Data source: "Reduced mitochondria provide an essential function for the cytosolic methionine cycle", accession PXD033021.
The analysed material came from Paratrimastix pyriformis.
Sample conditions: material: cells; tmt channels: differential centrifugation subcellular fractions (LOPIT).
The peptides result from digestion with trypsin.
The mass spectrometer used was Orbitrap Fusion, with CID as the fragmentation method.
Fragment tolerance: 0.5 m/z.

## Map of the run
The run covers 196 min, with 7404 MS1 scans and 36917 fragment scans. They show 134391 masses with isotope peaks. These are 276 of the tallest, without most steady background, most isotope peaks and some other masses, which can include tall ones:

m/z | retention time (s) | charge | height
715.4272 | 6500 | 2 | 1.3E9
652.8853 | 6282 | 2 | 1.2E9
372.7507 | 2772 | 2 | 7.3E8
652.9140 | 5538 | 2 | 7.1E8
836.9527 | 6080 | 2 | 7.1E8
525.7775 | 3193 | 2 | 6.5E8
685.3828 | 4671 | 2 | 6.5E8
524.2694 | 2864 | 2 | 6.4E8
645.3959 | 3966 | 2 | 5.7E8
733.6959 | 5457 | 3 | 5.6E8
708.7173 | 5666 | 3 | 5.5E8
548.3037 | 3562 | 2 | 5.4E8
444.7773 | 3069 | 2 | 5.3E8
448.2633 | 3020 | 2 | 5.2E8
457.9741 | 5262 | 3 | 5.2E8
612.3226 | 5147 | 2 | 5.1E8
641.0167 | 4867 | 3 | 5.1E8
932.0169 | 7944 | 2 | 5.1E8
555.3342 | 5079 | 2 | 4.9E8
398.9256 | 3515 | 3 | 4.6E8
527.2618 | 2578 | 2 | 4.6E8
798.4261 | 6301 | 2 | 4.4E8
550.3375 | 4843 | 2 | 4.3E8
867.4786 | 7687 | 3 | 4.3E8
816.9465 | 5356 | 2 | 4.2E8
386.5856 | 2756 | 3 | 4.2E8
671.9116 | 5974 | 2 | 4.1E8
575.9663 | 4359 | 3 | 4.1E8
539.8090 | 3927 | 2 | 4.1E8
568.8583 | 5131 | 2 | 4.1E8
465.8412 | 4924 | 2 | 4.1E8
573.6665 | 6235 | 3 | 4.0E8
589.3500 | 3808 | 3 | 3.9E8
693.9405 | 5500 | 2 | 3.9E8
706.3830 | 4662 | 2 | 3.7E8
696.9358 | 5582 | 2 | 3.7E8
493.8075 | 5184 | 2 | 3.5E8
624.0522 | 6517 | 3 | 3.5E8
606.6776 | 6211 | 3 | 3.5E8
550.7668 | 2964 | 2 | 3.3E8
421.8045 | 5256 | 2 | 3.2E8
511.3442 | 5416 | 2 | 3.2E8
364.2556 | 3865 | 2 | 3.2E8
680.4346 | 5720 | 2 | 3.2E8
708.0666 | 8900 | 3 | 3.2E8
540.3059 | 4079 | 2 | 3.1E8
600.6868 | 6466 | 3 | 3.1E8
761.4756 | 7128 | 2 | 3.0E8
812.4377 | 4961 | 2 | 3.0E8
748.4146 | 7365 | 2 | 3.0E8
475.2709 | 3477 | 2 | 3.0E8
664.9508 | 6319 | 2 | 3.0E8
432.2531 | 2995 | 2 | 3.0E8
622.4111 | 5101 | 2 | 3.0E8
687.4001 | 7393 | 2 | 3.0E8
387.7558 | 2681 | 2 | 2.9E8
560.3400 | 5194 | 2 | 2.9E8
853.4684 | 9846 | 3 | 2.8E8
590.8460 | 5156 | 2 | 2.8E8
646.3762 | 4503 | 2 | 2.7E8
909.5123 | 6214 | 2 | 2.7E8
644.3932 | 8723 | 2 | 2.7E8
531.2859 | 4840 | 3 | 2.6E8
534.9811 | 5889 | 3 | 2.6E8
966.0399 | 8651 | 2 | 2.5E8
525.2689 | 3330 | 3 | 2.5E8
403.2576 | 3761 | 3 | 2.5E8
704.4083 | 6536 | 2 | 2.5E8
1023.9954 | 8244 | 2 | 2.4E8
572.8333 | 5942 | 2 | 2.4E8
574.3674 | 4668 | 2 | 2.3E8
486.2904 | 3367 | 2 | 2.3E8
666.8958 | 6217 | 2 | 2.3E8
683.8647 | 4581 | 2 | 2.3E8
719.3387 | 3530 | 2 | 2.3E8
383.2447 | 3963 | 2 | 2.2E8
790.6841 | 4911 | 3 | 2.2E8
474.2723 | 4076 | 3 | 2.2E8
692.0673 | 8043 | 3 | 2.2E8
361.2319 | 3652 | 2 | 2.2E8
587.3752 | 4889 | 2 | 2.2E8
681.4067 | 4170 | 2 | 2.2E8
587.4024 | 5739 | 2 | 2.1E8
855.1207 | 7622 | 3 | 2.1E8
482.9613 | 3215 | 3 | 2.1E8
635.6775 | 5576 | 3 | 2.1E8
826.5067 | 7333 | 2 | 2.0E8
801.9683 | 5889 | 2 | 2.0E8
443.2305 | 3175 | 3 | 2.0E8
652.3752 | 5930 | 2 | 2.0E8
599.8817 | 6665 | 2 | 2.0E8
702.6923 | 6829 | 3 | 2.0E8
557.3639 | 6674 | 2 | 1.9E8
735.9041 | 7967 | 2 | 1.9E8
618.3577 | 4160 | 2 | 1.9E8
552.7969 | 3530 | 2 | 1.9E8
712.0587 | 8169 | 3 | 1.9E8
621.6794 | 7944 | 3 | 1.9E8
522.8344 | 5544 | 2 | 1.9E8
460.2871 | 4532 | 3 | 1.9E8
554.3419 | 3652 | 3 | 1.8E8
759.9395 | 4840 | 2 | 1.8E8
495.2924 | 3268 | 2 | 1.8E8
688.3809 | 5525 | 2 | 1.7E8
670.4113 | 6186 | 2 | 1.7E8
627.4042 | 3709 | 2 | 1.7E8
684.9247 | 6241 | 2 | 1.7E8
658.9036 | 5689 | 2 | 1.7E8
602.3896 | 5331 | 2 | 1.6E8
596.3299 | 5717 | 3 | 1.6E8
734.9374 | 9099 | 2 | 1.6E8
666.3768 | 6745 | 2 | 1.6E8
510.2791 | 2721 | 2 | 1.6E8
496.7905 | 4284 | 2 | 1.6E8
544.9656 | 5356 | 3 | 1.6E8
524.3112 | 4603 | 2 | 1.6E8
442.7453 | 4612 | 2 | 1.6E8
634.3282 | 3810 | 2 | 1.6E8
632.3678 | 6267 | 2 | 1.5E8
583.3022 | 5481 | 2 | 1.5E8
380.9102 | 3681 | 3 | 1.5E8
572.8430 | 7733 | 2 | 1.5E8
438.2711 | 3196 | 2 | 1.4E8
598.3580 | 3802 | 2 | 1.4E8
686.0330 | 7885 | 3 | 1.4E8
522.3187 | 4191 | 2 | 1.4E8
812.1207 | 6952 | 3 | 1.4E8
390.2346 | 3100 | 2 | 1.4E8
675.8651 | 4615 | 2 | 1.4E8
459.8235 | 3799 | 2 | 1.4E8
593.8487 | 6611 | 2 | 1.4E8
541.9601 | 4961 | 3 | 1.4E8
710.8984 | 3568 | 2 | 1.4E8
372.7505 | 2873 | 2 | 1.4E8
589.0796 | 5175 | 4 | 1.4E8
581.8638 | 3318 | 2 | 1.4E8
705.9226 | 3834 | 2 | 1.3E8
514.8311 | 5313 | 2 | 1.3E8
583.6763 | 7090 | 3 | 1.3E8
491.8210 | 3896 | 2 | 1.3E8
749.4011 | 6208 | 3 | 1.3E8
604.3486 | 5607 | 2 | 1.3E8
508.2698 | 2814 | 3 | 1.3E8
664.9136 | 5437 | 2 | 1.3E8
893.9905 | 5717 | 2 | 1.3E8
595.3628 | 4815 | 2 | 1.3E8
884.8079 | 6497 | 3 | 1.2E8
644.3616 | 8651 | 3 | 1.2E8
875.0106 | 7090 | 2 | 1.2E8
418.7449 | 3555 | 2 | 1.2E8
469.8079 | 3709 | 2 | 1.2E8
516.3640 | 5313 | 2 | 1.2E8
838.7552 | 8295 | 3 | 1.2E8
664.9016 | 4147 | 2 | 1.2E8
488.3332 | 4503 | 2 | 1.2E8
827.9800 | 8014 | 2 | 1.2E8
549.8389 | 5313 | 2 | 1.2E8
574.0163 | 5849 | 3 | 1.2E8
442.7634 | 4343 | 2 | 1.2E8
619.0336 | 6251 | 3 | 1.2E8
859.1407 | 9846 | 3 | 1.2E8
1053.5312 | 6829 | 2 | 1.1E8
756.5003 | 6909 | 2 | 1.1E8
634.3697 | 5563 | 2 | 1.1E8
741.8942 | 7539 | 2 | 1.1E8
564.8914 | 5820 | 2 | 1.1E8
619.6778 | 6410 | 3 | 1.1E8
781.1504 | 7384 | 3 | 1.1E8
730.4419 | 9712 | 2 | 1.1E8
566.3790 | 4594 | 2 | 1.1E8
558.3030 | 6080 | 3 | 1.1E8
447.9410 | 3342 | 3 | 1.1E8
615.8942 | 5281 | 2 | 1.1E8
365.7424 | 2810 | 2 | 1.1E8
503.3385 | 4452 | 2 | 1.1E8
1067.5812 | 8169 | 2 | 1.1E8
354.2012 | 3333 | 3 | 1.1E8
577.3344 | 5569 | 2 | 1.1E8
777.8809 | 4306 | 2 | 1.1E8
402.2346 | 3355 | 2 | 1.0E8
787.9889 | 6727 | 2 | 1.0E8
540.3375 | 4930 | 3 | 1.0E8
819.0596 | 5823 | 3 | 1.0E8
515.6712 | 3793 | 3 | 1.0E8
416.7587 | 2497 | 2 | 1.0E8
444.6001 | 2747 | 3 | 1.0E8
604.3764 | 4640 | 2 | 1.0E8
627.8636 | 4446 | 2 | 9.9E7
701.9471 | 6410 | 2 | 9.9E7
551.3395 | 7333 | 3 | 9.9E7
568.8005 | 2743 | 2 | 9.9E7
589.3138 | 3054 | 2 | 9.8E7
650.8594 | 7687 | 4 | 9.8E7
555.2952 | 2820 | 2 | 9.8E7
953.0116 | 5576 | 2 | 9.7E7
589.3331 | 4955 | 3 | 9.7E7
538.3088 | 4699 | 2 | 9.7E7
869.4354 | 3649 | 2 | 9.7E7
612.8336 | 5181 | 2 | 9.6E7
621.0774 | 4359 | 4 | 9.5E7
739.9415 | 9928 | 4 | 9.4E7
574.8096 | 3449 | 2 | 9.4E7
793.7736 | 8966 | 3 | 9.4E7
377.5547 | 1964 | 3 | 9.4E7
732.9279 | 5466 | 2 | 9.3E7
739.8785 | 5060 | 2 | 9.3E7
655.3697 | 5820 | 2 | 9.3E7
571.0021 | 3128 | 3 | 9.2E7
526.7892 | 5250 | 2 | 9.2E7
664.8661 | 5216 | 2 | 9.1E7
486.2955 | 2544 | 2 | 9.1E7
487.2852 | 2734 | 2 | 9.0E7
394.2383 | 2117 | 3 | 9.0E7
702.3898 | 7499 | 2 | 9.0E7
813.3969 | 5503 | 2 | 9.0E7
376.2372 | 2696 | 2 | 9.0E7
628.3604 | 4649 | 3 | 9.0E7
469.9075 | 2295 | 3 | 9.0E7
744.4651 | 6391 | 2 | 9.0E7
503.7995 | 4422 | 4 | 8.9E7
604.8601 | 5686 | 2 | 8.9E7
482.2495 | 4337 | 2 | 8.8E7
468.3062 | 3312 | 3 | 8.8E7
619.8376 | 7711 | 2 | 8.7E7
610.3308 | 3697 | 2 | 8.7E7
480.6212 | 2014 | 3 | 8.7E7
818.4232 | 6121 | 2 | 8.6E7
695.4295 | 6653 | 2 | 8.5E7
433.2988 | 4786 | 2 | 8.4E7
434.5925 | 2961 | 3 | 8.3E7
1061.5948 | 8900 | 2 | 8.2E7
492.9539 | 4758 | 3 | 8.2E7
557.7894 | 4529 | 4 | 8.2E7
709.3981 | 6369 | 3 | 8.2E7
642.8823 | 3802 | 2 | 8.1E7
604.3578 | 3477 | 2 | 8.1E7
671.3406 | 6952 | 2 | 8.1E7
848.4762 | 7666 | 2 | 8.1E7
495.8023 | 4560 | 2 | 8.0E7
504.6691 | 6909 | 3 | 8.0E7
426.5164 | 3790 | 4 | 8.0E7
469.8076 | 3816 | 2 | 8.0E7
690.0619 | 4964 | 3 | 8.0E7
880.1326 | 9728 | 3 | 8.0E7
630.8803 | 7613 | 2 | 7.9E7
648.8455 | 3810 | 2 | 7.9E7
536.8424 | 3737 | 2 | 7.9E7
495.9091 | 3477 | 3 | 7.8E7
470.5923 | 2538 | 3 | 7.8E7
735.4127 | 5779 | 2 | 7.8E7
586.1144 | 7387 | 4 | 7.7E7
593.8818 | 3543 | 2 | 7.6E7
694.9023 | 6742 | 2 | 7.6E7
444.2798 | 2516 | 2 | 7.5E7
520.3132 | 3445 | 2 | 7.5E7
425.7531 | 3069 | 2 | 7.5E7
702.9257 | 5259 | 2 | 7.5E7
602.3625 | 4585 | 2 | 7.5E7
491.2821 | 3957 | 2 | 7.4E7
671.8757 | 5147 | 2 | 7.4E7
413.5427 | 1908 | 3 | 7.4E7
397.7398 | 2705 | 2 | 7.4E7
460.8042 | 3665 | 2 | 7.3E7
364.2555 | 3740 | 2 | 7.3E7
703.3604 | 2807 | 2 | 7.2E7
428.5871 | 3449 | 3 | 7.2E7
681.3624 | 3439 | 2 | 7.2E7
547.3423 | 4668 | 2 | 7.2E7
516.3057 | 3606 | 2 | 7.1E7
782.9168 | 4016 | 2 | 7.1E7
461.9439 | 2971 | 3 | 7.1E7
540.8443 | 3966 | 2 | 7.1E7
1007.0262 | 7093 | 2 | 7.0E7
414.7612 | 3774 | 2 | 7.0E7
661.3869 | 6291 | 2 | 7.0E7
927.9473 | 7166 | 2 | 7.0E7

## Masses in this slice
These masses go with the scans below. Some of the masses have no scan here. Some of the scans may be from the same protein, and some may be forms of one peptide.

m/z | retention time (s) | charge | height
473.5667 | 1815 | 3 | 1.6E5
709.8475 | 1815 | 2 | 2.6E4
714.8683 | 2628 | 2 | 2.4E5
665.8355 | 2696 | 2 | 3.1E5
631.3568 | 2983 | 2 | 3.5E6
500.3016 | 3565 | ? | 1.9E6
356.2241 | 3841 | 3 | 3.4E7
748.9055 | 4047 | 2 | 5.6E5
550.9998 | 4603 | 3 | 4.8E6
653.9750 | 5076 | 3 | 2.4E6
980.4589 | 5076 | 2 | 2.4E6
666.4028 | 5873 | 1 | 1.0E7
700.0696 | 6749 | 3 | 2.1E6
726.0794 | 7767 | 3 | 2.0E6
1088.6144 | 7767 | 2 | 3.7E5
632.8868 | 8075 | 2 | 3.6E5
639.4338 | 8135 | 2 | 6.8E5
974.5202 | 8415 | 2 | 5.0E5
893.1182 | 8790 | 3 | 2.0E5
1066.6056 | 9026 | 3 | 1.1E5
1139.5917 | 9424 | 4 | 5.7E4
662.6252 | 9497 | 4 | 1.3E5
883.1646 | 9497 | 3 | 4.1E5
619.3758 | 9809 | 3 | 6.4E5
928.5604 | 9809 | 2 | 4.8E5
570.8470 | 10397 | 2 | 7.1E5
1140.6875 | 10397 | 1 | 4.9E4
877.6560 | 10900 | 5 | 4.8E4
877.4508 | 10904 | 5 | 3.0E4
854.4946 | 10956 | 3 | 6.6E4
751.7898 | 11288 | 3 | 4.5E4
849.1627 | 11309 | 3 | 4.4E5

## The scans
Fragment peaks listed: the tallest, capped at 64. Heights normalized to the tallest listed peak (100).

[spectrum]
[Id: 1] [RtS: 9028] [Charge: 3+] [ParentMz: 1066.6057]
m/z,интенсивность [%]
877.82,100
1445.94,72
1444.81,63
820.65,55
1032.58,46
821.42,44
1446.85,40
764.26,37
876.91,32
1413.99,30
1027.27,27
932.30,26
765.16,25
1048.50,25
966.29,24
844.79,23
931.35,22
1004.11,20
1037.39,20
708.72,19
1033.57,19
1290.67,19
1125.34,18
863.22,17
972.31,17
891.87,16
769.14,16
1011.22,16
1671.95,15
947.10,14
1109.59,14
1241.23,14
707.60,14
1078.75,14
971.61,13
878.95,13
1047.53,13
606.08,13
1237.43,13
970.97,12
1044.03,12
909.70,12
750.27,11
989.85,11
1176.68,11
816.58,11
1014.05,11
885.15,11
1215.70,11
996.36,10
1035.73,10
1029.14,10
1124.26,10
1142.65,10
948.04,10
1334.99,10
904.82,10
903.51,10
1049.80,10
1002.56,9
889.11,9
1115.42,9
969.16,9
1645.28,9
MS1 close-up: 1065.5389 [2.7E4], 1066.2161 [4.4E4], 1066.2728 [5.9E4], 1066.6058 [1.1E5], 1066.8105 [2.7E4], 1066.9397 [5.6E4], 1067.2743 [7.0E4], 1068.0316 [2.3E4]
Fragment matches: y8 931.35, y9 +T 1032.58, y13 1444.81, y18^2 970.97, y25^3 909.70, b8 1047.53, b12 1413.99, b12^2 707.60, b13^2 +L 764.26, b14^2 +L 820.65, b15^2 +L 876.91, y11-NH3 1215.70, y9+i 1033.57
Likeliest peptide: [TMT6plex]-AGITPQLHPLGVLLLPDSITPSC[Carbamidomethyl]LTPTR isolated at M+1 (leaning, 75%)
Protein: Long chain acyl-CoA synthetase 7 (PAPYR_3713, A0ABQ8ULD1), if the peptide is right

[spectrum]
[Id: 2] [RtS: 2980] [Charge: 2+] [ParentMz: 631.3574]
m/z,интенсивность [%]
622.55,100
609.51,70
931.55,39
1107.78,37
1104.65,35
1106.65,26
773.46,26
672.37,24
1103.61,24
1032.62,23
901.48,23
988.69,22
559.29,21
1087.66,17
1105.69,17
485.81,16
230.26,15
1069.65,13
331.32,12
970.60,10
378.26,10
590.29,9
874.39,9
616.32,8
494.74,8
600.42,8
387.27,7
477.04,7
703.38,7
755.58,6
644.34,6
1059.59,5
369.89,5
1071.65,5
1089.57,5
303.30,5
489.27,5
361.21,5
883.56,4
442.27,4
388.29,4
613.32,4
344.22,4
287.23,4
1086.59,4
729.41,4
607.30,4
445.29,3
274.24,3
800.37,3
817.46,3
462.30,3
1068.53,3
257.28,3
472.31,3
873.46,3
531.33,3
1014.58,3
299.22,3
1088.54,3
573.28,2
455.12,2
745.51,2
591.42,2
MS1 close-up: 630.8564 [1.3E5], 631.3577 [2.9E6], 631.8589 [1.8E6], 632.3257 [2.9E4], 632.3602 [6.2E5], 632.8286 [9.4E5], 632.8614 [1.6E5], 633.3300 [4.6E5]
Fragment matches: y2 +VR 274.24, y3 +S 361.21, y4 +Q 489.27, y5 +T 590.29, y6 +L 703.38, y7 +N 817.46, y8 +G 874.39, y9 +G 931.55, b1 +[TMT6plex]-T 331.32, b3 +GG 445.29, b4 +N 559.29, b5 +L 672.37, b6 +T 773.46, b7 +Q 901.48, b9 +SV 1087.66, y3-NH3 344.22, y4-NH3 472.31, y5-NH3 573.28, y7-NH3 800.37, b7-H2O 883.56, b8-H2O 970.60, b9-H2O 1069.65, a1 303.30, a4 531.33, a7 873.46, a9 1059.59, precursor-H2O^2 622.55, y5+i 591.42, b9+i 1088.54
Likeliest peptide: [TMT6plex]-TGGNLTQSVR (confident, 99%)
Protein: UBA domain-containing protein (PAPYR_9786, A0ABQ8U995)

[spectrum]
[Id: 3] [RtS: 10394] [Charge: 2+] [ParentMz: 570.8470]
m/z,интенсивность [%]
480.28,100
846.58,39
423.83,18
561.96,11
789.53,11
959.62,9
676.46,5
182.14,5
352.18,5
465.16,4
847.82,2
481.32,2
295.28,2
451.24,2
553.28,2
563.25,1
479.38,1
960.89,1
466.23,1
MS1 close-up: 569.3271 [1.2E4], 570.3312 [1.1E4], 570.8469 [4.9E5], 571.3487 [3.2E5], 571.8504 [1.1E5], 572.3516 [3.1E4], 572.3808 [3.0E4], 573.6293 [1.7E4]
Fragment matches: y1 +Y 182.14, y2 +L 295.28, y3 +G 352.18, y4 +L 465.16, b4 676.46, b5 +L 789.53, b6 +G 846.58, b7 +L 959.62, precursor-H2O^2 561.96, y4+i 466.23
Likeliest peptide: [TMT6plex]-YLGLLGLY (confident, 99%)
Protein: AP-3 complex subunit delta (PAPYR_1973, A0ABQ9YMM5)

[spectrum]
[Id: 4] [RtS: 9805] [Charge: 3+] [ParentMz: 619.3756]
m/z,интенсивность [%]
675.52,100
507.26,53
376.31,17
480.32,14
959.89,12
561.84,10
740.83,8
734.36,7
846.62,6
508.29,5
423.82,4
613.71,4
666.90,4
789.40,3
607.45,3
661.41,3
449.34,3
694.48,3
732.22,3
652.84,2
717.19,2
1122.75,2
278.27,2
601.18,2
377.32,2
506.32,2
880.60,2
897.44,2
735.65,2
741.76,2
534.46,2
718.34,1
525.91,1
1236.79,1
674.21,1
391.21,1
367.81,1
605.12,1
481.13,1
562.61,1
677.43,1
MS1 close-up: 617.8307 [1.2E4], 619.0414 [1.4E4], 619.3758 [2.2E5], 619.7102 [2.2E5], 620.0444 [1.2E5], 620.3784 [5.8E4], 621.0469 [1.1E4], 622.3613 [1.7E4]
Compared with scan 3, the neutral mass is about 715.43 Da heavier. Shared peaks include that scan's b5, b6 and b7.
Fragment matches: y1 +K[TMT6plex] 376.31, y2 +M 507.26, y4 +NI 734.36, y5^2 +Y 449.34, b5 789.40, b6 +G 846.62, b6^2 423.82, b7 +L 959.89, b7^2 480.32, b8 +Y 1122.75, b8^2 561.84, b9 +N 1236.79, b10^2 +I 675.52, b11^2 +M 740.83, precursor-H2O^3 613.71, y1+i 377.32, y2+i 508.29
Likeliest peptide: [TMT6plex]-YLGLLGLYNIMK[TMT6plex] (confident, 99%)
Protein: AP-3 complex subunit delta (PAPYR_1973, A0ABQ9YMM5)

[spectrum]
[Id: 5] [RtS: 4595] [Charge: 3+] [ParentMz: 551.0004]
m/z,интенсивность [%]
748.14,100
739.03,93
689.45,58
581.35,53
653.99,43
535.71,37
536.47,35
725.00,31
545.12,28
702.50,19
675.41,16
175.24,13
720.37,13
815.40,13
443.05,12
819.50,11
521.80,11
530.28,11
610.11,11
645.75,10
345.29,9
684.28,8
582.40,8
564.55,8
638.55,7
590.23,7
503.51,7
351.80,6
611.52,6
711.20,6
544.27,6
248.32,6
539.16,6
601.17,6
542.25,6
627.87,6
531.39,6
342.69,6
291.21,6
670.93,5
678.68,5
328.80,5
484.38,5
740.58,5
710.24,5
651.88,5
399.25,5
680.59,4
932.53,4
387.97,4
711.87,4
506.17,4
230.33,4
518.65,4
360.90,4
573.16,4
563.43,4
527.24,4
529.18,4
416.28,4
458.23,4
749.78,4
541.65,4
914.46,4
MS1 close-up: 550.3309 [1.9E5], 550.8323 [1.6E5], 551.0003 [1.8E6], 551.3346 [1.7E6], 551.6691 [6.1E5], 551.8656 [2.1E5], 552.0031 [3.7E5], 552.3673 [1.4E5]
Fragment matches: y1 +R 175.24, y4 +PLV 484.38, y5 +P 581.35, y12^2 653.99, b1 +[TMT6plex]-D 345.29, b2 +A 416.28, b3 +Q 544.27, b5 +GT 702.50, b6 +L 815.40, b7 +V 914.46, b8^2 +R 535.71, b11^2 +PPL 689.45, b12^2 +V 739.03, y5-H2O 563.43, y7-NH3 819.50, b5-H2O 684.28, precursor-H2O^3 545.12, y5+i 582.40
Likeliest peptide: [TMT6plex]-DAQGTLVRPPLVR (confident, 99%)
Protein: Uncharacterized protein (PAPYR_8664, A0ABQ8UA89)

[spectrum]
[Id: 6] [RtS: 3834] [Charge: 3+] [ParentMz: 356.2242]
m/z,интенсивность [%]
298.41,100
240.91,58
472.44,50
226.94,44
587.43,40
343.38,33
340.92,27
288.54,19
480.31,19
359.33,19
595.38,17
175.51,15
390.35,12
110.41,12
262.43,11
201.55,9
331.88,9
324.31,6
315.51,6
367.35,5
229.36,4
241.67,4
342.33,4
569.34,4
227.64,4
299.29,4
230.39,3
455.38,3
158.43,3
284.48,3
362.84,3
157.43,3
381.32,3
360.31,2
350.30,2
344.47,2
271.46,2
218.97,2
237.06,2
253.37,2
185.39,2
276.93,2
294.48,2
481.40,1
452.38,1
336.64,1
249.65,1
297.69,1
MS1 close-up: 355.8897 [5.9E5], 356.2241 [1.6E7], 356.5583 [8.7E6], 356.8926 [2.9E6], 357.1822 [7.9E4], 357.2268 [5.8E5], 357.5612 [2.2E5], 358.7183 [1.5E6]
Fragment matches: y2 +LR 288.54, y5 +VAE 587.43, b1 +[TMT6plex]-H 367.35, b2 +L 480.31, b2^2 240.91, b5^2 +VAE 390.35, immonium H 110.41, b2+i 481.40
Likeliest peptide: [TMT6plex]-HLVAELR (doubtful, 35%) / [TMT6plex]-LHGELLR (doubtful, 20%)

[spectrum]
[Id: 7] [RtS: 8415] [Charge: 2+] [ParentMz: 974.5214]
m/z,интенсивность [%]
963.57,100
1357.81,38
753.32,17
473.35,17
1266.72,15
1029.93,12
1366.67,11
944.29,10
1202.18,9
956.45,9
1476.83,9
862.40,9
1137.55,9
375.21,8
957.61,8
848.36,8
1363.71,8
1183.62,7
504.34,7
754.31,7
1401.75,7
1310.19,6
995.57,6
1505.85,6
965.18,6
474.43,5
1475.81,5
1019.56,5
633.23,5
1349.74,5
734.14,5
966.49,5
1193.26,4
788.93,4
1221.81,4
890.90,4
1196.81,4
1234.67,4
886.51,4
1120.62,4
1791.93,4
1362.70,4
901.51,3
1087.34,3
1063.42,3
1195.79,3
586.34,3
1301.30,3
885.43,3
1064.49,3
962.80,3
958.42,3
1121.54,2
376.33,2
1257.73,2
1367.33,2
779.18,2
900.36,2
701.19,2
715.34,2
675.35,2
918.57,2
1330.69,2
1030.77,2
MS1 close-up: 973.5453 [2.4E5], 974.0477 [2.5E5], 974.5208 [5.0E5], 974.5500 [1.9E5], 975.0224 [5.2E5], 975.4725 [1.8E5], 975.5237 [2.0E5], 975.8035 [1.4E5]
Fragment matches: none
Likeliest peptide: no reliable match

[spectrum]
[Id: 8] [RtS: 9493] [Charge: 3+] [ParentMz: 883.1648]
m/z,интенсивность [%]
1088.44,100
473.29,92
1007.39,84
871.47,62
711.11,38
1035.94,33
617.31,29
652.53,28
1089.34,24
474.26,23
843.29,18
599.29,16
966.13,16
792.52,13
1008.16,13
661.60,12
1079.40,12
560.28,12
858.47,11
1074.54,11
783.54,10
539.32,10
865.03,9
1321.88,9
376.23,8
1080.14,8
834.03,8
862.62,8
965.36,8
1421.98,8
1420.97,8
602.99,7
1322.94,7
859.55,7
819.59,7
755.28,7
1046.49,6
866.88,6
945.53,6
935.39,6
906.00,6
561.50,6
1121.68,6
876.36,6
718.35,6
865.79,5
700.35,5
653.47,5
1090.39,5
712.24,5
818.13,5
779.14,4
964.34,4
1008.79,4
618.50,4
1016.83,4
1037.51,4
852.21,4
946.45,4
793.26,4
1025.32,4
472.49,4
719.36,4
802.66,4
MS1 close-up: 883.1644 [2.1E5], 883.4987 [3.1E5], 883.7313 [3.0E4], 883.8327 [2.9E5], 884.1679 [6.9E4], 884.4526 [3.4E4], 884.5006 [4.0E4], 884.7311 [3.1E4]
Fragment matches: y1 +K[TMT6plex] 376.23, y2 +P 473.29, y3 +S 560.28, y4 +G 617.31, y5 +T 718.35, y7 +GT 876.36, b3 +[TMT6plex]-LPV 539.32, b7 935.39, b8 +W 1121.68, b10 +TV 1321.88, b10^2 661.60, b11^2 +V 711.11, b12^2 +Y 792.52, b13^2 +T 843.29, b19^2 1088.44, y4-H2O 599.29, y5-H2O 700.35, y7-H2O 858.47, y8-H2O 945.53, b10-H2O^2 652.53, b12-H2O^2 783.54, b13-H2O^2 834.03, b15-H2O^2 906.00, b17-H2O^2 1007.39, y2+i 474.26, y4+i 618.50, y7-H2O+i 859.55, b10+i 1322.94
Likeliest peptide: [TMT6plex]-LPVPEAVWTVVYTSGTTGSPK[TMT6plex] (confident, 99%)
Protein: Long chain acyl-CoA synthetase 7 (PAPYR_3713, A0ABQ8ULD1)

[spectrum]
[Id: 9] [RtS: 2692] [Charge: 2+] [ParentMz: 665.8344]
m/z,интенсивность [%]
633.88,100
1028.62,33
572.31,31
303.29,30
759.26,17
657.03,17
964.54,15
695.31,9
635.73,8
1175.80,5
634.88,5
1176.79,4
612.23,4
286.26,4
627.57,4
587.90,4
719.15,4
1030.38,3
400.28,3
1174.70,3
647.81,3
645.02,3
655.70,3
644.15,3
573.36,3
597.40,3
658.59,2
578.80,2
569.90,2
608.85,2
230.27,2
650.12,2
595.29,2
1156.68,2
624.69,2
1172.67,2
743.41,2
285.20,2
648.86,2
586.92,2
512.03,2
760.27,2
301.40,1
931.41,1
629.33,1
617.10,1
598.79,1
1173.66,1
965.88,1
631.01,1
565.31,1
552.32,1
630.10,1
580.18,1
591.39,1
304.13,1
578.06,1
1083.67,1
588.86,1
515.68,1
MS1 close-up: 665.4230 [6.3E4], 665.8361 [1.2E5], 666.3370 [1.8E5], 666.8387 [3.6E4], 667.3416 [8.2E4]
Fragment matches: y2 +QR 303.29, y5 +PPD 612.23, y6 +M[Oxidation] 759.26, y9 +VGD 1030.38, b2 +[TMT6plex]-AV 400.28, b4 +GD 572.31, b8 1028.62, y5-NH3 595.29, precursor-H2O^2 657.03, b4+i 573.36, y6+i 760.27
Likeliest peptide: [TMT6plex]-AVGDM[Oxidation]PPDQR (confident, 99%)
Protein: Uncharacterized protein (PAPYR_8664, A0ABQ8UA89)

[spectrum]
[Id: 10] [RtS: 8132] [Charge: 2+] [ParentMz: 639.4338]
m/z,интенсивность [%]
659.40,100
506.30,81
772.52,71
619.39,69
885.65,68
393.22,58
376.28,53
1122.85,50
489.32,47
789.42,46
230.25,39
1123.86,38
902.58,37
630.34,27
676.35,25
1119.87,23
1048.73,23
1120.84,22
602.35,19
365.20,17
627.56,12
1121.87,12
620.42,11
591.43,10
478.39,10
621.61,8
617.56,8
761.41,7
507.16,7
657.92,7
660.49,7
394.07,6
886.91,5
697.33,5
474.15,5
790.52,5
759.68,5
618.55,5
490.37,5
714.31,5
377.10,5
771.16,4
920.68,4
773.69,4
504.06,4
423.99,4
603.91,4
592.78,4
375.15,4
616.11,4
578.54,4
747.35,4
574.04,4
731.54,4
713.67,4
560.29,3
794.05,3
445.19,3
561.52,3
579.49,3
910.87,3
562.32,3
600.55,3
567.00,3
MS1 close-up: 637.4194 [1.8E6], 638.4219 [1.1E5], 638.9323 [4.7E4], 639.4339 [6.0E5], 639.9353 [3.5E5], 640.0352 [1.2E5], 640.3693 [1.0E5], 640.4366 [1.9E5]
Fragment matches: y1 +K[TMT6plex] 376.28, y2 +L 489.32, y3 +L 602.35, y4 +G 659.40, y5 +L 772.52, y6 +L 885.65, b1 +[TMT6plex]-Y 393.22, b2 +L 506.30, b3 +L 619.39, b4 +G 676.35, b5 +L 789.42, b6 +L 902.58, a1 365.20, a2 478.39, a3 591.43, precursor-H2O^2 630.34, y1+i 377.10, b1+i 394.07, y2+i 490.37, b2+i 507.16, b3+i 620.42, y4+i 660.49, y5+i 773.69, b5+i 790.52
Likeliest peptide: [TMT6plex]-YLLGLLK[TMT6plex] (confident, 99%)
Protein: Uncharacterized protein (PAPYR_8664, A0ABQ8UA89)

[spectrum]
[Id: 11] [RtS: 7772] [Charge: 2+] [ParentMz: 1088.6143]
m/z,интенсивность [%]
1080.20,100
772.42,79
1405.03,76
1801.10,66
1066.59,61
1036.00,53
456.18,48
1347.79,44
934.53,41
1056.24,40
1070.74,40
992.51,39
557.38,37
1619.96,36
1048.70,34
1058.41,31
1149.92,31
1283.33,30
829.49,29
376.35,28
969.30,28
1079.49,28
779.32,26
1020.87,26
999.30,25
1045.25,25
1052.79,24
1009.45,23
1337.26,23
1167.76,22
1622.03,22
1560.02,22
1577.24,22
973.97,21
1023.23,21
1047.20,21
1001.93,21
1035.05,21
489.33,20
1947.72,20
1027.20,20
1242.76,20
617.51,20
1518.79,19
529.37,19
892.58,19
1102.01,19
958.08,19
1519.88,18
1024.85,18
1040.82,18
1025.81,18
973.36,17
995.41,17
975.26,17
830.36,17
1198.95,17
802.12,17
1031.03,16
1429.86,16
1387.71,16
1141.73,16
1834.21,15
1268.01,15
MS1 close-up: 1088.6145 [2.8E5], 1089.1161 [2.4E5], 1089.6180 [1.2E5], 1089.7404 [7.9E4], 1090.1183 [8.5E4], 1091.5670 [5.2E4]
Fragment matches: y1 +K[TMT6plex] 376.35, y2 +I 489.33, y3 +Q 617.51, y5 +WM 934.53, y6 +T 1036.00, y7 +N 1149.92, y9 +PT 1347.79, y10 +G 1405.03, y11 +N 1518.79, y12 +T 1619.96, y14 +LT 1834.21, b2 +[TMT6plex]-LL 456.18, b3 +T 557.38, b5 +TN 772.42, b6 +G 829.49, b9 +PTN 1141.73, b10 +T 1242.76, b12 +WM 1560.02, b14 +QI 1801.10, y10-NH3 1387.71, a3 529.37, precursor-H2O^2 1079.49, b6+i 830.36, y11+i 1519.88
Likeliest peptide: [TMT6plex]-LLTTNGPTNTWMQIK[TMT6plex] (confident, 99%)
Protein: AP-3 complex subunit delta (PAPYR_1973, A0ABQ9YMM5)

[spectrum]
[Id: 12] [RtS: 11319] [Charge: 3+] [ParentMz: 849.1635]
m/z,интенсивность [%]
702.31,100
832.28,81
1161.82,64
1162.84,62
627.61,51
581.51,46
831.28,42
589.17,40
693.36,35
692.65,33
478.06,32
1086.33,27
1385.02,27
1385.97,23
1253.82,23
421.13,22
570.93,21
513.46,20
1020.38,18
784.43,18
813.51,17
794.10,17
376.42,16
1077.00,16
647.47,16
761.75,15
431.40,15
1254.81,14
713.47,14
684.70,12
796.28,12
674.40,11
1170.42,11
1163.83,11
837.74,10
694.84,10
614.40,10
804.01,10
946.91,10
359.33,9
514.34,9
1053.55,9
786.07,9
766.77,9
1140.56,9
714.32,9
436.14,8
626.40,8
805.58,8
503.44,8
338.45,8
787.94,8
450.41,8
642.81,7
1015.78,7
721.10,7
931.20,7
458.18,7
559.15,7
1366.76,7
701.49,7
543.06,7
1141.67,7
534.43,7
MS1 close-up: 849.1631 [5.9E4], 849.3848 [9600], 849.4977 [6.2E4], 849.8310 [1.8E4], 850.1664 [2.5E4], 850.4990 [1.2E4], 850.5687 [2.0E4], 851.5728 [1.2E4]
Fragment matches: y1 +K[TMT6plex] 376.42, y8 1161.82, y8^2 581.51, b4 614.40, b5 +V 713.47, b8^2 +AGL 478.06, b10^2 +AD 570.93, b11 +L 1253.82, b11^2 627.61, b12 +M 1385.02, b12^2 693.36, y1-NH3 359.33, b6-H2O 766.77, b18-H2O^2 1020.38, b19-H2O^2 1077.00, b11+i 1254.81, b12+i 1385.97
Likeliest peptide: [TMT6plex]-VLTAVAGLADLMPLFADELK[TMT6plex] (confident, 99%)
Protein: AP-3 complex subunit delta (PAPYR_1973, A0ABQ9YMM5)

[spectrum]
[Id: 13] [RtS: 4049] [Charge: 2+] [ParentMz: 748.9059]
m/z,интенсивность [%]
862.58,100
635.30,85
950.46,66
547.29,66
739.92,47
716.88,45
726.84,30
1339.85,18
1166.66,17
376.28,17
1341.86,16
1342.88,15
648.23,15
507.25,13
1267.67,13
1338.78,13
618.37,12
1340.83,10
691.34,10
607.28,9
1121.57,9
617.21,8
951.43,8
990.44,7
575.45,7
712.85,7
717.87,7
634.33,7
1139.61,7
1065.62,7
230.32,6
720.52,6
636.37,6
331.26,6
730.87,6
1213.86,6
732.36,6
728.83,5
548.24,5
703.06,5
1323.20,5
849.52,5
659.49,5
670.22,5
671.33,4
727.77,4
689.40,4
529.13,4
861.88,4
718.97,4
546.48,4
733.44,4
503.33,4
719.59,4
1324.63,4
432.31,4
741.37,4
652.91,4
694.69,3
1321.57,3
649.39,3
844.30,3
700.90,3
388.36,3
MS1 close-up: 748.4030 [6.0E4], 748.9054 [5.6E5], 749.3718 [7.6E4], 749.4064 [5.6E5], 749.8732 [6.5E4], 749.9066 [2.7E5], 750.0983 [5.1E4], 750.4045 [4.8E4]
Fragment matches: y1 +K[TMT6plex] 376.28, y2 +M 507.25, y3 +Q 635.30, y5 +VD 849.52, y6 +T 950.46, y7 +D 1065.62, y8 +T 1166.66, b1 +[TMT6plex]-T 331.26, b2 +T 432.31, b3 +D 547.29, b4 +T 648.23, b6 +VD 862.58, b7 +Q 990.44, b8 +M 1121.57, y3-NH3 618.37, y4-H2O 732.36, precursor-H2O^2 739.92, b3+i 548.24, y3+i 636.37, b4+i 649.39, y6+i 951.43
Likeliest peptide: [TMT6plex]-TTDTVDQMK[TMT6plex] (confident, 99%)
Protein: mitogen-activated protein kinase kinase kinase (PAPYR_7986, A0ABQ8UD21)

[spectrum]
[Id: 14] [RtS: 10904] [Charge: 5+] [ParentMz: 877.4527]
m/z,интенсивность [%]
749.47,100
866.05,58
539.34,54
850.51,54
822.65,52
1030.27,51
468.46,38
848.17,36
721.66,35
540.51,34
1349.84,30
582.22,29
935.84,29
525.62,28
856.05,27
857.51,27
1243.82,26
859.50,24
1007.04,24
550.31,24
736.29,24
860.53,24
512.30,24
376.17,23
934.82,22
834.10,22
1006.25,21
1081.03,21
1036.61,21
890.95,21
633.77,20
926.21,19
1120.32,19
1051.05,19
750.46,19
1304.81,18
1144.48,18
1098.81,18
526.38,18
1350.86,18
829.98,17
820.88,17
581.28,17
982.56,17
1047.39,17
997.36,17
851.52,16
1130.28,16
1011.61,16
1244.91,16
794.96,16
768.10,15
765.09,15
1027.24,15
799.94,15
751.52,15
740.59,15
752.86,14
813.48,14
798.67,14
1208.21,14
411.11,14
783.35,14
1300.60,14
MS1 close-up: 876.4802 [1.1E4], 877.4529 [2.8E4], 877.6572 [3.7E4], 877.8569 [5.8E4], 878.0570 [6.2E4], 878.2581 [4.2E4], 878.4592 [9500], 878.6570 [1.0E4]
Fragment matches: y5 581.28, y7 +PA 749.47, y8 +T 850.51, y10 +TF 1098.81, y16^2 857.51, b3 +[TMT6plex]-VPL 539.34, b6 +PEG 822.65, b7^2 +L 468.46, b11 1349.84, y7+i 750.46, y8+i 851.52, b11+i 1350.86
Likeliest peptide: [TMT6plex]-VPLPEGLDLDAPINPQPPEDDFAMAQGDITFTPAPPVLR (fairly confident, 90%)
Protein: AP-3 complex subunit delta (PAPYR_1973, A0ABQ9YMM5)

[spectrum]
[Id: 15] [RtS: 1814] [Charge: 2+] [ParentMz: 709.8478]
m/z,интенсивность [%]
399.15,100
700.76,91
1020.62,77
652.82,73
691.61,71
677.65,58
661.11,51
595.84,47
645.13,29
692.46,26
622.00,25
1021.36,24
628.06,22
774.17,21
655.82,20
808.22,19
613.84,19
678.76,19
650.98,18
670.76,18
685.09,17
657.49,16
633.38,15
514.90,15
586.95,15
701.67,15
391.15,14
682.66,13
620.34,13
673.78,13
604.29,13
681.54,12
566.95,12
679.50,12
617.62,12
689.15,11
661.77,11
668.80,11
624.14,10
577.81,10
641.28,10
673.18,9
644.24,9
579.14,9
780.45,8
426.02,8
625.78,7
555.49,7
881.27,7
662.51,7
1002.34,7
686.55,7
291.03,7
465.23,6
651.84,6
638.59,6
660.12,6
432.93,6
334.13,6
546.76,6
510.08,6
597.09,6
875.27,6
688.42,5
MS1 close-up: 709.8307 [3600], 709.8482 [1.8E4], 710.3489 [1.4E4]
Fragment matches: y3 +HSR 399.15, y6 +YPD 774.17, b4 645.13, b5 +Y 808.22, b4-NH3 628.06, b7-H2O 1002.34, precursor-H2O^2 700.76
Likeliest peptide: [TMT6plex]-GTQEYPDHSR (fairly confident, 85%)
Protein: MORN repeat-containing protein 3 (PAPYR_236, A0ABQ8UV72)

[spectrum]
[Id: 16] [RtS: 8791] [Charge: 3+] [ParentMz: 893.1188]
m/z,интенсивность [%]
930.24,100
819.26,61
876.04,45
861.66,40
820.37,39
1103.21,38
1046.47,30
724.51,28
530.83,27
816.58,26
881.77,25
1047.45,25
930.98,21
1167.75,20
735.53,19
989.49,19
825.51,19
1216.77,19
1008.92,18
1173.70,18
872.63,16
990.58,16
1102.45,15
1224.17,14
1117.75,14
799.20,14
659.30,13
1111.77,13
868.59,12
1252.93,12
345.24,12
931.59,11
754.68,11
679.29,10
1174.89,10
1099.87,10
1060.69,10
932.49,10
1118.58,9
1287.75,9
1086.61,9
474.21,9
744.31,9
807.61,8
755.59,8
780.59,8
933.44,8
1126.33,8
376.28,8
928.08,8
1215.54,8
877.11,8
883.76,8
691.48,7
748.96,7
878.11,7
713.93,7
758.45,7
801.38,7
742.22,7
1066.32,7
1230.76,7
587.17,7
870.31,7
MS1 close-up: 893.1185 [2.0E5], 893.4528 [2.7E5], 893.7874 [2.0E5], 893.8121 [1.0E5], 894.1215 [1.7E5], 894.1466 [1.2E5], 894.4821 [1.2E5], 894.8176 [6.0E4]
Fragment matches: y3 +LGR 345.24, y4 +E 474.21, y6 +NA 659.30, y7 +C[Carbamidomethyl] 819.26, y9 +NI 1046.47, y10 +A 1117.75, y11 +L 1230.76, y21^2 1167.75, b7 989.49, b8 +A 1060.69, b9 +L 1173.70, b10 +N 1287.75, b11^2 +C[Carbamidomethyl] 724.51, b13^2 +LA 816.58, b18^2 1102.45, b13-H2O^2 807.61, b15^2 or y17^2 930.24, y7+i 820.37, y9+i 1047.45, y10+i 1118.58, b9+i 1174.89
Likeliest peptide: [TMT6plex]-NQFEAGLALNC[Carbamidomethyl]LANIC[Carbamidomethyl]NAELGR (confident, 99%)
Protein: AP-3 complex subunit delta (PAPYR_1973, A0ABQ9YMM5)

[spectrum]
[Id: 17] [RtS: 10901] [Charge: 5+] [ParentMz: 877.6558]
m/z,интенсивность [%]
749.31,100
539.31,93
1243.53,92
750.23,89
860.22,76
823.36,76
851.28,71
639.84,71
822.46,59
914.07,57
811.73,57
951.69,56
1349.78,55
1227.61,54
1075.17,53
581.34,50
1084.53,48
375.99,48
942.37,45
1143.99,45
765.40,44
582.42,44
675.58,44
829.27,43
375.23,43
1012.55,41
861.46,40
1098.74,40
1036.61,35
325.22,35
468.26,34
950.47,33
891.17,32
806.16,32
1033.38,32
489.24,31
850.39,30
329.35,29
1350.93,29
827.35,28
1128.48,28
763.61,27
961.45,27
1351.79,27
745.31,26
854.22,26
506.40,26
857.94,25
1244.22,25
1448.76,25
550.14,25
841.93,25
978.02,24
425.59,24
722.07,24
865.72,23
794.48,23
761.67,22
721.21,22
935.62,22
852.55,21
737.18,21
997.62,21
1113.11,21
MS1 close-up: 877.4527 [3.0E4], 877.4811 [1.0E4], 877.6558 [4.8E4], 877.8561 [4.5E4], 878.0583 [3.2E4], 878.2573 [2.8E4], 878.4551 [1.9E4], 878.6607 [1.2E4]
Fragment matches: y5 581.34, y7 +PA 749.31, y7^2 375.23, y8 +T 850.39, y9 +F 997.62, y10 +T 1098.74, y16^2 857.94, y23^2 1243.53, b3 +[TMT6plex]-VPL 539.31, b5 +PE 765.40, b6 +G 822.46, b7 +L 935.62, b11 1349.78, a6 794.48, b11+i 1350.93
Likeliest peptide: [TMT6plex]-VPLPEGLDLDAPINPQPPEDDFAMAQGDITFTPAPPVLR isolated at M+1 (fairly confident, 85%)
Protein: AP-3 complex subunit delta (PAPYR_1973, A0ABQ9YMM5)

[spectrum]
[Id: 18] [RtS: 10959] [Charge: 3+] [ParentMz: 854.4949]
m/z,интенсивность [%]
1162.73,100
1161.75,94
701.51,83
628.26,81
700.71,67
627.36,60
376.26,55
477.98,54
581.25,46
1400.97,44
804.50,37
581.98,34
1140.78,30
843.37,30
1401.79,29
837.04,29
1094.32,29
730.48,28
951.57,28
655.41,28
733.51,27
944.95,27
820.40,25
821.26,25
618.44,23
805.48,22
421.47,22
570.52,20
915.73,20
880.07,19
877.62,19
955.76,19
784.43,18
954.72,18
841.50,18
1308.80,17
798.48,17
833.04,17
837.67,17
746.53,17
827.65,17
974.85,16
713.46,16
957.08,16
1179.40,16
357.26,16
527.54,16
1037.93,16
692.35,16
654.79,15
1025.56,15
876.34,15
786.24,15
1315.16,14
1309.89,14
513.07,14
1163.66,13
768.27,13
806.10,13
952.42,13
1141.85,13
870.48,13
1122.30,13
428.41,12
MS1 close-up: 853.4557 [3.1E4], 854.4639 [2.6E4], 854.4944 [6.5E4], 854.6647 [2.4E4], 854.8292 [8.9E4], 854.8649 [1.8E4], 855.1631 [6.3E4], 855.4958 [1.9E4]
Against scan 12, the neutral mass is about 15.99 Da heavier. Recurring here: scan 12's b5, b8^2, b11^2, y1 and y8. Moved by the same mass: that scan's b12 to 1400.97.
Fragment matches: y1 +K[TMT6plex] 376.26, y3 +EL 618.44, y4 +D 733.51, y5 +A 804.50, y6 +F 951.57, y8 +PL 1161.75, y9 +M[Oxidation] 1308.80, y16^2 974.85, b5 713.46, b6 +A 784.43, b7 +G 841.50, b8 +L 954.72, b8^2 477.98, b9 +A 1025.56, b10 +D 1140.78, b11^2 +L 627.36, b12 +M[Oxidation] 1400.97, b12^2 700.71, b14^2 +PL 806.10, y5+i 805.48, y6+i 952.42, b10+i 1141.85, y9+i 1309.89, b12+i 1401.79
Likeliest peptide: [TMT6plex]-VLTAVAGLADLM[Oxidation]PLFADELK[TMT6plex] (confident, 99%)
Protein: AP-3 complex subunit delta (PAPYR_1973, A0ABQ9YMM5)

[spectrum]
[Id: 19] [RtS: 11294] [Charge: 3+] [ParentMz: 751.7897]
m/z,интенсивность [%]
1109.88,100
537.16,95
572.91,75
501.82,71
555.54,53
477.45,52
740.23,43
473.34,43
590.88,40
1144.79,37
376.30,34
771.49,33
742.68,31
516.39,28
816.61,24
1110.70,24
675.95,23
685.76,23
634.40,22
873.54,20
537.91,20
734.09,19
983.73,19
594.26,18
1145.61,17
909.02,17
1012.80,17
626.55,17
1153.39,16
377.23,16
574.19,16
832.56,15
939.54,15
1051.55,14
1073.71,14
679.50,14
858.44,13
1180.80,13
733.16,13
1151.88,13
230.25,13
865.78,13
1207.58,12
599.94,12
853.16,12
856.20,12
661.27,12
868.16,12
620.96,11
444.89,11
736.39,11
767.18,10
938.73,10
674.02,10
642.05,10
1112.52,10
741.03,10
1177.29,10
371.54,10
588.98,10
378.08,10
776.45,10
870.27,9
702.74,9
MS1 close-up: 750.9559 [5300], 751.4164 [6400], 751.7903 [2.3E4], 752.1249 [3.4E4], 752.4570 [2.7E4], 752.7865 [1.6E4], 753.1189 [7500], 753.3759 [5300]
Fragment matches: y4 516.39, y7 +GVV 771.49, y9 +LQ 1012.80, y10 +P 1109.88, y10^2 555.54, y11 +A 1180.80, y11^2 590.88, y12^2 +A 626.55, y15^2 +LGG 740.23, b9 1073.71, b10 +A 1144.79, b10^2 572.91, b18^2 983.73, b13-H2O^2 733.16, y10+i 1110.70, b10+i 1145.61
Likeliest peptide: [TMT6plex]-ALLFTLGGAAPLQGVVDLLR (fairly confident, 90%)
Protein: mitogen-activated protein kinase kinase kinase (PAPYR_7986, A0ABQ8UD21)

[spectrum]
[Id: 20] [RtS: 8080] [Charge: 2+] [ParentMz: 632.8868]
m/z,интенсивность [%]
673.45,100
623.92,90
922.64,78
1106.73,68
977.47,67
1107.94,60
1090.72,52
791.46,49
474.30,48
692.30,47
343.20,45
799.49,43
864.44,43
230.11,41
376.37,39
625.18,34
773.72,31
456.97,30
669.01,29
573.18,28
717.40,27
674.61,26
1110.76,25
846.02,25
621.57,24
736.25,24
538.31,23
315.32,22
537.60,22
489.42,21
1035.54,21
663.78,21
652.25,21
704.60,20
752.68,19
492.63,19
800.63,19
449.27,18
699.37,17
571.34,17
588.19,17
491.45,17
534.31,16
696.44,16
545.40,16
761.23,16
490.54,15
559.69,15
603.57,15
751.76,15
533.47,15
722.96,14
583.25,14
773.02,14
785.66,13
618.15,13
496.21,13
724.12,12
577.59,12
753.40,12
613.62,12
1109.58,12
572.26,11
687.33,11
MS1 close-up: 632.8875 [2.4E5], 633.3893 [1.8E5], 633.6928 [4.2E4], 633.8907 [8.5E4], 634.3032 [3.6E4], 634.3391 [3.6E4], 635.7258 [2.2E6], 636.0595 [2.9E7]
Fragment matches: y6 692.30, y7 +V 791.46, y8 +M 922.64, b1 +[TMT6plex]-L 343.20, b2 +M 474.30, b3 +V 573.18, b5 +GS 717.40, b6 +F 864.44, b7 +L 977.47, b8 +L 1090.72, b5-H2O 699.37, a1 315.32, a3 545.40, precursor-H2O^2 623.92
Likeliest peptide: [TMT6plex]-LMVGSFLLR (fairly confident, 95%)
Protein: Viral a-type inclusion protein (PAPYR_11921, A0ABQ8U2U8)

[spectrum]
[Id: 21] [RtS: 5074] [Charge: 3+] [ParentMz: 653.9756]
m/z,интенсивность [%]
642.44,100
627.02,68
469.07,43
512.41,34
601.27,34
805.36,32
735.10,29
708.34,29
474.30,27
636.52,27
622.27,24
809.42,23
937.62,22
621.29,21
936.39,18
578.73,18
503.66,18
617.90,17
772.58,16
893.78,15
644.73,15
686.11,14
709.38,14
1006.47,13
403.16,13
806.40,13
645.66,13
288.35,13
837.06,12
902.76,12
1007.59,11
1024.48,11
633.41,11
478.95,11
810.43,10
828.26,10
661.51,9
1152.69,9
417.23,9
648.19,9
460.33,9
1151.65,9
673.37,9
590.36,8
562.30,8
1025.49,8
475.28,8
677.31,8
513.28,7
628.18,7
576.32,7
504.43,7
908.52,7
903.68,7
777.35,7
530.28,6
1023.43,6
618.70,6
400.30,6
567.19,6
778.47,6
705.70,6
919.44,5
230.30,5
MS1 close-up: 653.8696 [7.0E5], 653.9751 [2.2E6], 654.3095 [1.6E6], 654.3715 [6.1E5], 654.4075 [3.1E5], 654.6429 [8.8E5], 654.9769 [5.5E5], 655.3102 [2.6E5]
Fragment matches: y3 +EIR 417.23, y4 +G 474.30, y5 +F 621.29, y6 +S 708.34, y7 +T 809.42, y8^2 +Q 469.07, y9 +S 1024.48, y10^2 +M 578.73, y11^2 +Q 642.44, b3 +[TMT6plex]-TAC[Carbamidomethyl] 562.30, b4 +D 677.31, b5 +Q 805.36, b6 +M 936.39, b7 +S 1023.43, b7^2 512.41, b8^2 +Q 576.32, b9^2 +T 627.02, b12^2 +SFG 772.58, b13^2 +E 837.06, y3-NH3 400.30, y8-H2O^2 460.33, y11-H2O^2 633.41, b8-H2O^2 567.19, b9-H2O^2 617.90, b10-H2O^2 661.51, a5 777.35, y9-H2O or b7-NH3 1006.47, precursor-H2O^3 648.19, y4+i 475.28, y6+i 709.38, b5+i 806.40, y7+i 810.43, y9+i 1025.49
Likeliest peptide: [TMT6plex]-TAC[Carbamidomethyl]DQMSQTSFGEIR (confident, 99%)
Protein: Uncharacterized protein (PAPYR_8664, A0ABQ8UA89)

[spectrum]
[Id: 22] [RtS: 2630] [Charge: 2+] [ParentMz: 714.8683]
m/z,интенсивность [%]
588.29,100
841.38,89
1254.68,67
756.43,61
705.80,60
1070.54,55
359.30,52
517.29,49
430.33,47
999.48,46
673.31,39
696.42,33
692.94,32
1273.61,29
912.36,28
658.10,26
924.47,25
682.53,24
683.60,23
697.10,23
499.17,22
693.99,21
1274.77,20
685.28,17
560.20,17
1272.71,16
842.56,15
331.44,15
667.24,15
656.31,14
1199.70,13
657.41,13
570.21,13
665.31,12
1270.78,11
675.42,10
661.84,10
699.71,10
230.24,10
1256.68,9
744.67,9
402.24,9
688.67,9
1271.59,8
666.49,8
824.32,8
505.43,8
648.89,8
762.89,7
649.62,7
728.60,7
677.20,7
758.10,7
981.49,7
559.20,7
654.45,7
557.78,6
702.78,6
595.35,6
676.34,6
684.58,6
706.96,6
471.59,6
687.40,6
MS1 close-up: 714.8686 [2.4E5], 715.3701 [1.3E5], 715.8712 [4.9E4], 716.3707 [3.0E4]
Fragment matches: y5 505.43, y7 +PA 673.31, y9 +PA 841.38, y10 +A 912.36, y11 +S 999.48, y12 +A 1070.54, b1 +[TMT6plex]-E 359.30, b2 +A 430.33, b3 +S 517.29, b4 +A 588.29, b5 +P 685.28, b6 +A 756.43, b8 +PA 924.47, b12 1254.68, y6-NH3 559.20, y7-NH3 656.31, y9-NH3 824.32, b3-H2O 499.17, b4-H2O 570.21, b5-H2O 667.24, a2 402.24, precursor-H2O^2 705.80, y9+i 842.56
Likeliest peptide: [TMT6plex]-EASAPAPAGTGDR (confident, 99%)
Protein: Metallophosphatase family protein (PAPYR_1845, A0ABQ8URE5)

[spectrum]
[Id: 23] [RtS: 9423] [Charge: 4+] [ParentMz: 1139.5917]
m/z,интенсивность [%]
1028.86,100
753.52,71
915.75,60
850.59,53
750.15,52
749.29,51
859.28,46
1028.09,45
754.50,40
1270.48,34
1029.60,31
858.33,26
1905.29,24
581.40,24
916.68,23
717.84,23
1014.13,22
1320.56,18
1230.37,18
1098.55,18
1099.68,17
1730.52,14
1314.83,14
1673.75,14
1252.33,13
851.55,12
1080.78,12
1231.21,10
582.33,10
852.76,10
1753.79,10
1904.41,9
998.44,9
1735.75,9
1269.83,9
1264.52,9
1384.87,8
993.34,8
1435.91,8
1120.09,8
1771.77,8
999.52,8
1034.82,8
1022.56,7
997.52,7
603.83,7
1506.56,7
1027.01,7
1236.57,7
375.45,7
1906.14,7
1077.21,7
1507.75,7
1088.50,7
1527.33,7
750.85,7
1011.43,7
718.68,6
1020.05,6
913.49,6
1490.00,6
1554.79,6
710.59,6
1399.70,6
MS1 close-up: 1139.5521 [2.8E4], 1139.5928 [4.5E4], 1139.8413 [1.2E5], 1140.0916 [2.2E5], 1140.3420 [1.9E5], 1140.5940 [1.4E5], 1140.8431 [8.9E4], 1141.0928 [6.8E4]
Relative to scan 14, this peptide measures about 172.11 Da heavier. Recurring here: that scan's y5, y7, y8 and y10.
Fragment matches: y5 581.40, y7 +PA 749.29, y7^2 375.45, y8 +T 850.59, y9 +F 997.52, y10 +T 1098.55, b9^2 603.83, b11^2 +LD 717.84, b12^2 +A 753.52, b14^2 +PI 858.33, b15^2 +N 915.75, b17^2 +PQ 1028.09, b33^2 1904.41, y20-H2O^2 or y10-H2O 1080.78, y8+i 851.55
Likeliest peptide: [TMT6plex]-RVPLPEGLDLDAPINPQPPEDDFAM[Oxidation]AQGDITFTPAPPVLR (fairly confident, 90%)
Protein: AP-3 complex subunit delta (PAPYR_1973, A0ABQ9YMM5)

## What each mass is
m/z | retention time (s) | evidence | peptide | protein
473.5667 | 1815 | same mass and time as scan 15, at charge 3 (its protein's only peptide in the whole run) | [TMT6plex]-GTQEYPDHSR | MORN repeat-containing protein 3 (A0ABQ8UV72) (rests on one peptide)
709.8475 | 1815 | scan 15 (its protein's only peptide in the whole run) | [TMT6plex]-GTQEYPDHSR | MORN repeat-containing protein 3 (A0ABQ8UV72) (rests on one peptide)
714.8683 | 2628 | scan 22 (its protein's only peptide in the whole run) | [TMT6plex]-EASAPAPAGTGDR | Metallophosphatase family protein (A0ABQ8URE5) (rests on one peptide)
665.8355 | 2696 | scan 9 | [TMT6plex]-AVGDM[Oxidation]PPDQR | Uncharacterized protein (A0ABQ8UA89)
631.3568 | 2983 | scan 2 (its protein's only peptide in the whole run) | [TMT6plex]-TGGNLTQSVR | UBA domain-containing protein (A0ABQ8U995) (rests on one peptide)
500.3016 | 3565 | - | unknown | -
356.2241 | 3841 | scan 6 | [TMT6plex]-HLVAELR (only a guess) | -
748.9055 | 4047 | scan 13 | [TMT6plex]-TTDTVDQMK[TMT6plex] | mitogen-activated protein kinase kinase kinase (A0ABQ8UD21)
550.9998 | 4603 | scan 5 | [TMT6plex]-DAQGTLVRPPLVR | Uncharacterized protein (A0ABQ8UA89)
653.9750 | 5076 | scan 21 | [TMT6plex]-TAC[Carbamidomethyl]DQMSQTSFGEIR | Uncharacterized protein (A0ABQ8UA89)
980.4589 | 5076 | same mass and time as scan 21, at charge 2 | [TMT6plex]-TAC[Carbamidomethyl]DQMSQTSFGEIR | Uncharacterized protein (A0ABQ8UA89)
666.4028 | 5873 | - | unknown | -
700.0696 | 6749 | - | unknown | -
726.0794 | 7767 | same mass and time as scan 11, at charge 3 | [TMT6plex]-LLTTNGPTNTWMQIK[TMT6plex] | AP-3 complex subunit delta (A0ABQ9YMM5)
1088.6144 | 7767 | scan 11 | [TMT6plex]-LLTTNGPTNTWMQIK[TMT6plex] | AP-3 complex subunit delta (A0ABQ9YMM5)
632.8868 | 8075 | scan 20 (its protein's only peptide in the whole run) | [TMT6plex]-LMVGSFLLR | Viral a-type inclusion protein (A0ABQ8U2U8) (rests on one peptide)
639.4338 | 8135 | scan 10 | [TMT6plex]-YLLGLLK[TMT6plex] | Uncharacterized protein (A0ABQ8UA89)
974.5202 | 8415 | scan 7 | unknown | -
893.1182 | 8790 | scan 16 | [TMT6plex]-NQFEAGLALNC[Carbamidomethyl]LANIC[Carbamidomethyl]NAELGR | AP-3 complex subunit delta (A0ABQ9YMM5)
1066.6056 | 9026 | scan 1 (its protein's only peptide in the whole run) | [TMT6plex]-AGITPQLHPLGVLLLPDSITPSC[Carbamidomethyl]LTPTR isolated at M+1 (uncertain) | Long chain acyl-CoA synthetase 7 (A0ABQ8ULD1), if the peptide is right (rests on one peptide)
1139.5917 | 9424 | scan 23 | [TMT6plex]-RVPLPEGLDLDAPINPQPPEDDFAM[Oxidation]AQGDITFTPAPPVLR | AP-3 complex subunit delta (A0ABQ9YMM5)
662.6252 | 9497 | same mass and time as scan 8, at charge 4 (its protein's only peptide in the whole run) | [TMT6plex]-LPVPEAVWTVVYTSGTTGSPK[TMT6plex] | Long chain acyl-CoA synthetase 7 (A0ABQ8ULD1) (rests on one peptide)
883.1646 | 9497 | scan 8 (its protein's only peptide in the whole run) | [TMT6plex]-LPVPEAVWTVVYTSGTTGSPK[TMT6plex] | Long chain acyl-CoA synthetase 7 (A0ABQ8ULD1) (rests on one peptide)
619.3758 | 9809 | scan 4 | [TMT6plex]-YLGLLGLYNIMK[TMT6plex] | AP-3 complex subunit delta (A0ABQ9YMM5)
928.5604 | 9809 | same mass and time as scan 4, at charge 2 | [TMT6plex]-YLGLLGLYNIMK[TMT6plex] | AP-3 complex subunit delta (A0ABQ9YMM5)
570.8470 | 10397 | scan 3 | [TMT6plex]-YLGLLGLY | AP-3 complex subunit delta (A0ABQ9YMM5)
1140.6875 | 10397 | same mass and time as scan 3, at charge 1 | [TMT6plex]-YLGLLGLY | AP-3 complex subunit delta (A0ABQ9YMM5)
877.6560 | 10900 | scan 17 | [TMT6plex]-VPLPEGLDLDAPINPQPPEDDFAMAQGDITFTPAPPVLR isolated at M+1 | AP-3 complex subunit delta (A0ABQ9YMM5)
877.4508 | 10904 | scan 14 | [TMT6plex]-VPLPEGLDLDAPINPQPPEDDFAMAQGDITFTPAPPVLR | AP-3 complex subunit delta (A0ABQ9YMM5)
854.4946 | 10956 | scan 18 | [TMT6plex]-VLTAVAGLADLM[Oxidation]PLFADELK[TMT6plex] | AP-3 complex subunit delta (A0ABQ9YMM5)
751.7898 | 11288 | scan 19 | [TMT6plex]-ALLFTLGGAAPLQGVVDLLR | mitogen-activated protein kinase kinase kinase (A0ABQ8UD21)
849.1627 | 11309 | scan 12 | [TMT6plex]-VLTAVAGLADLMPLFADELK[TMT6plex] | AP-3 complex subunit delta (A0ABQ9YMM5)

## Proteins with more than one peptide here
- Scans 3, 4, 11, 12, 14, 16, 17, 18 and 23: 7 peptides of AP-3 complex subunit delta (PAPYR_1973, A0ABQ9YMM5). These scans cover residues 150-171, 254-268, 342-353, 745-764 and 773-812 of its 915 residues.
- Scans 5, 9, 10 and 21: 4 peptides of Uncharacterized protein (PAPYR_8664, A0ABQ8UA89). These scans cover residues 191-205, 249-255, 261-270 and 307-319 of its 456 residues.
- Scans 13 and 19: 2 peptides of mitogen-activated protein kinase kinase kinase (PAPYR_7986, A0ABQ8UD21). These scans cover residues 106-125 and 598-606 of its 662 residues.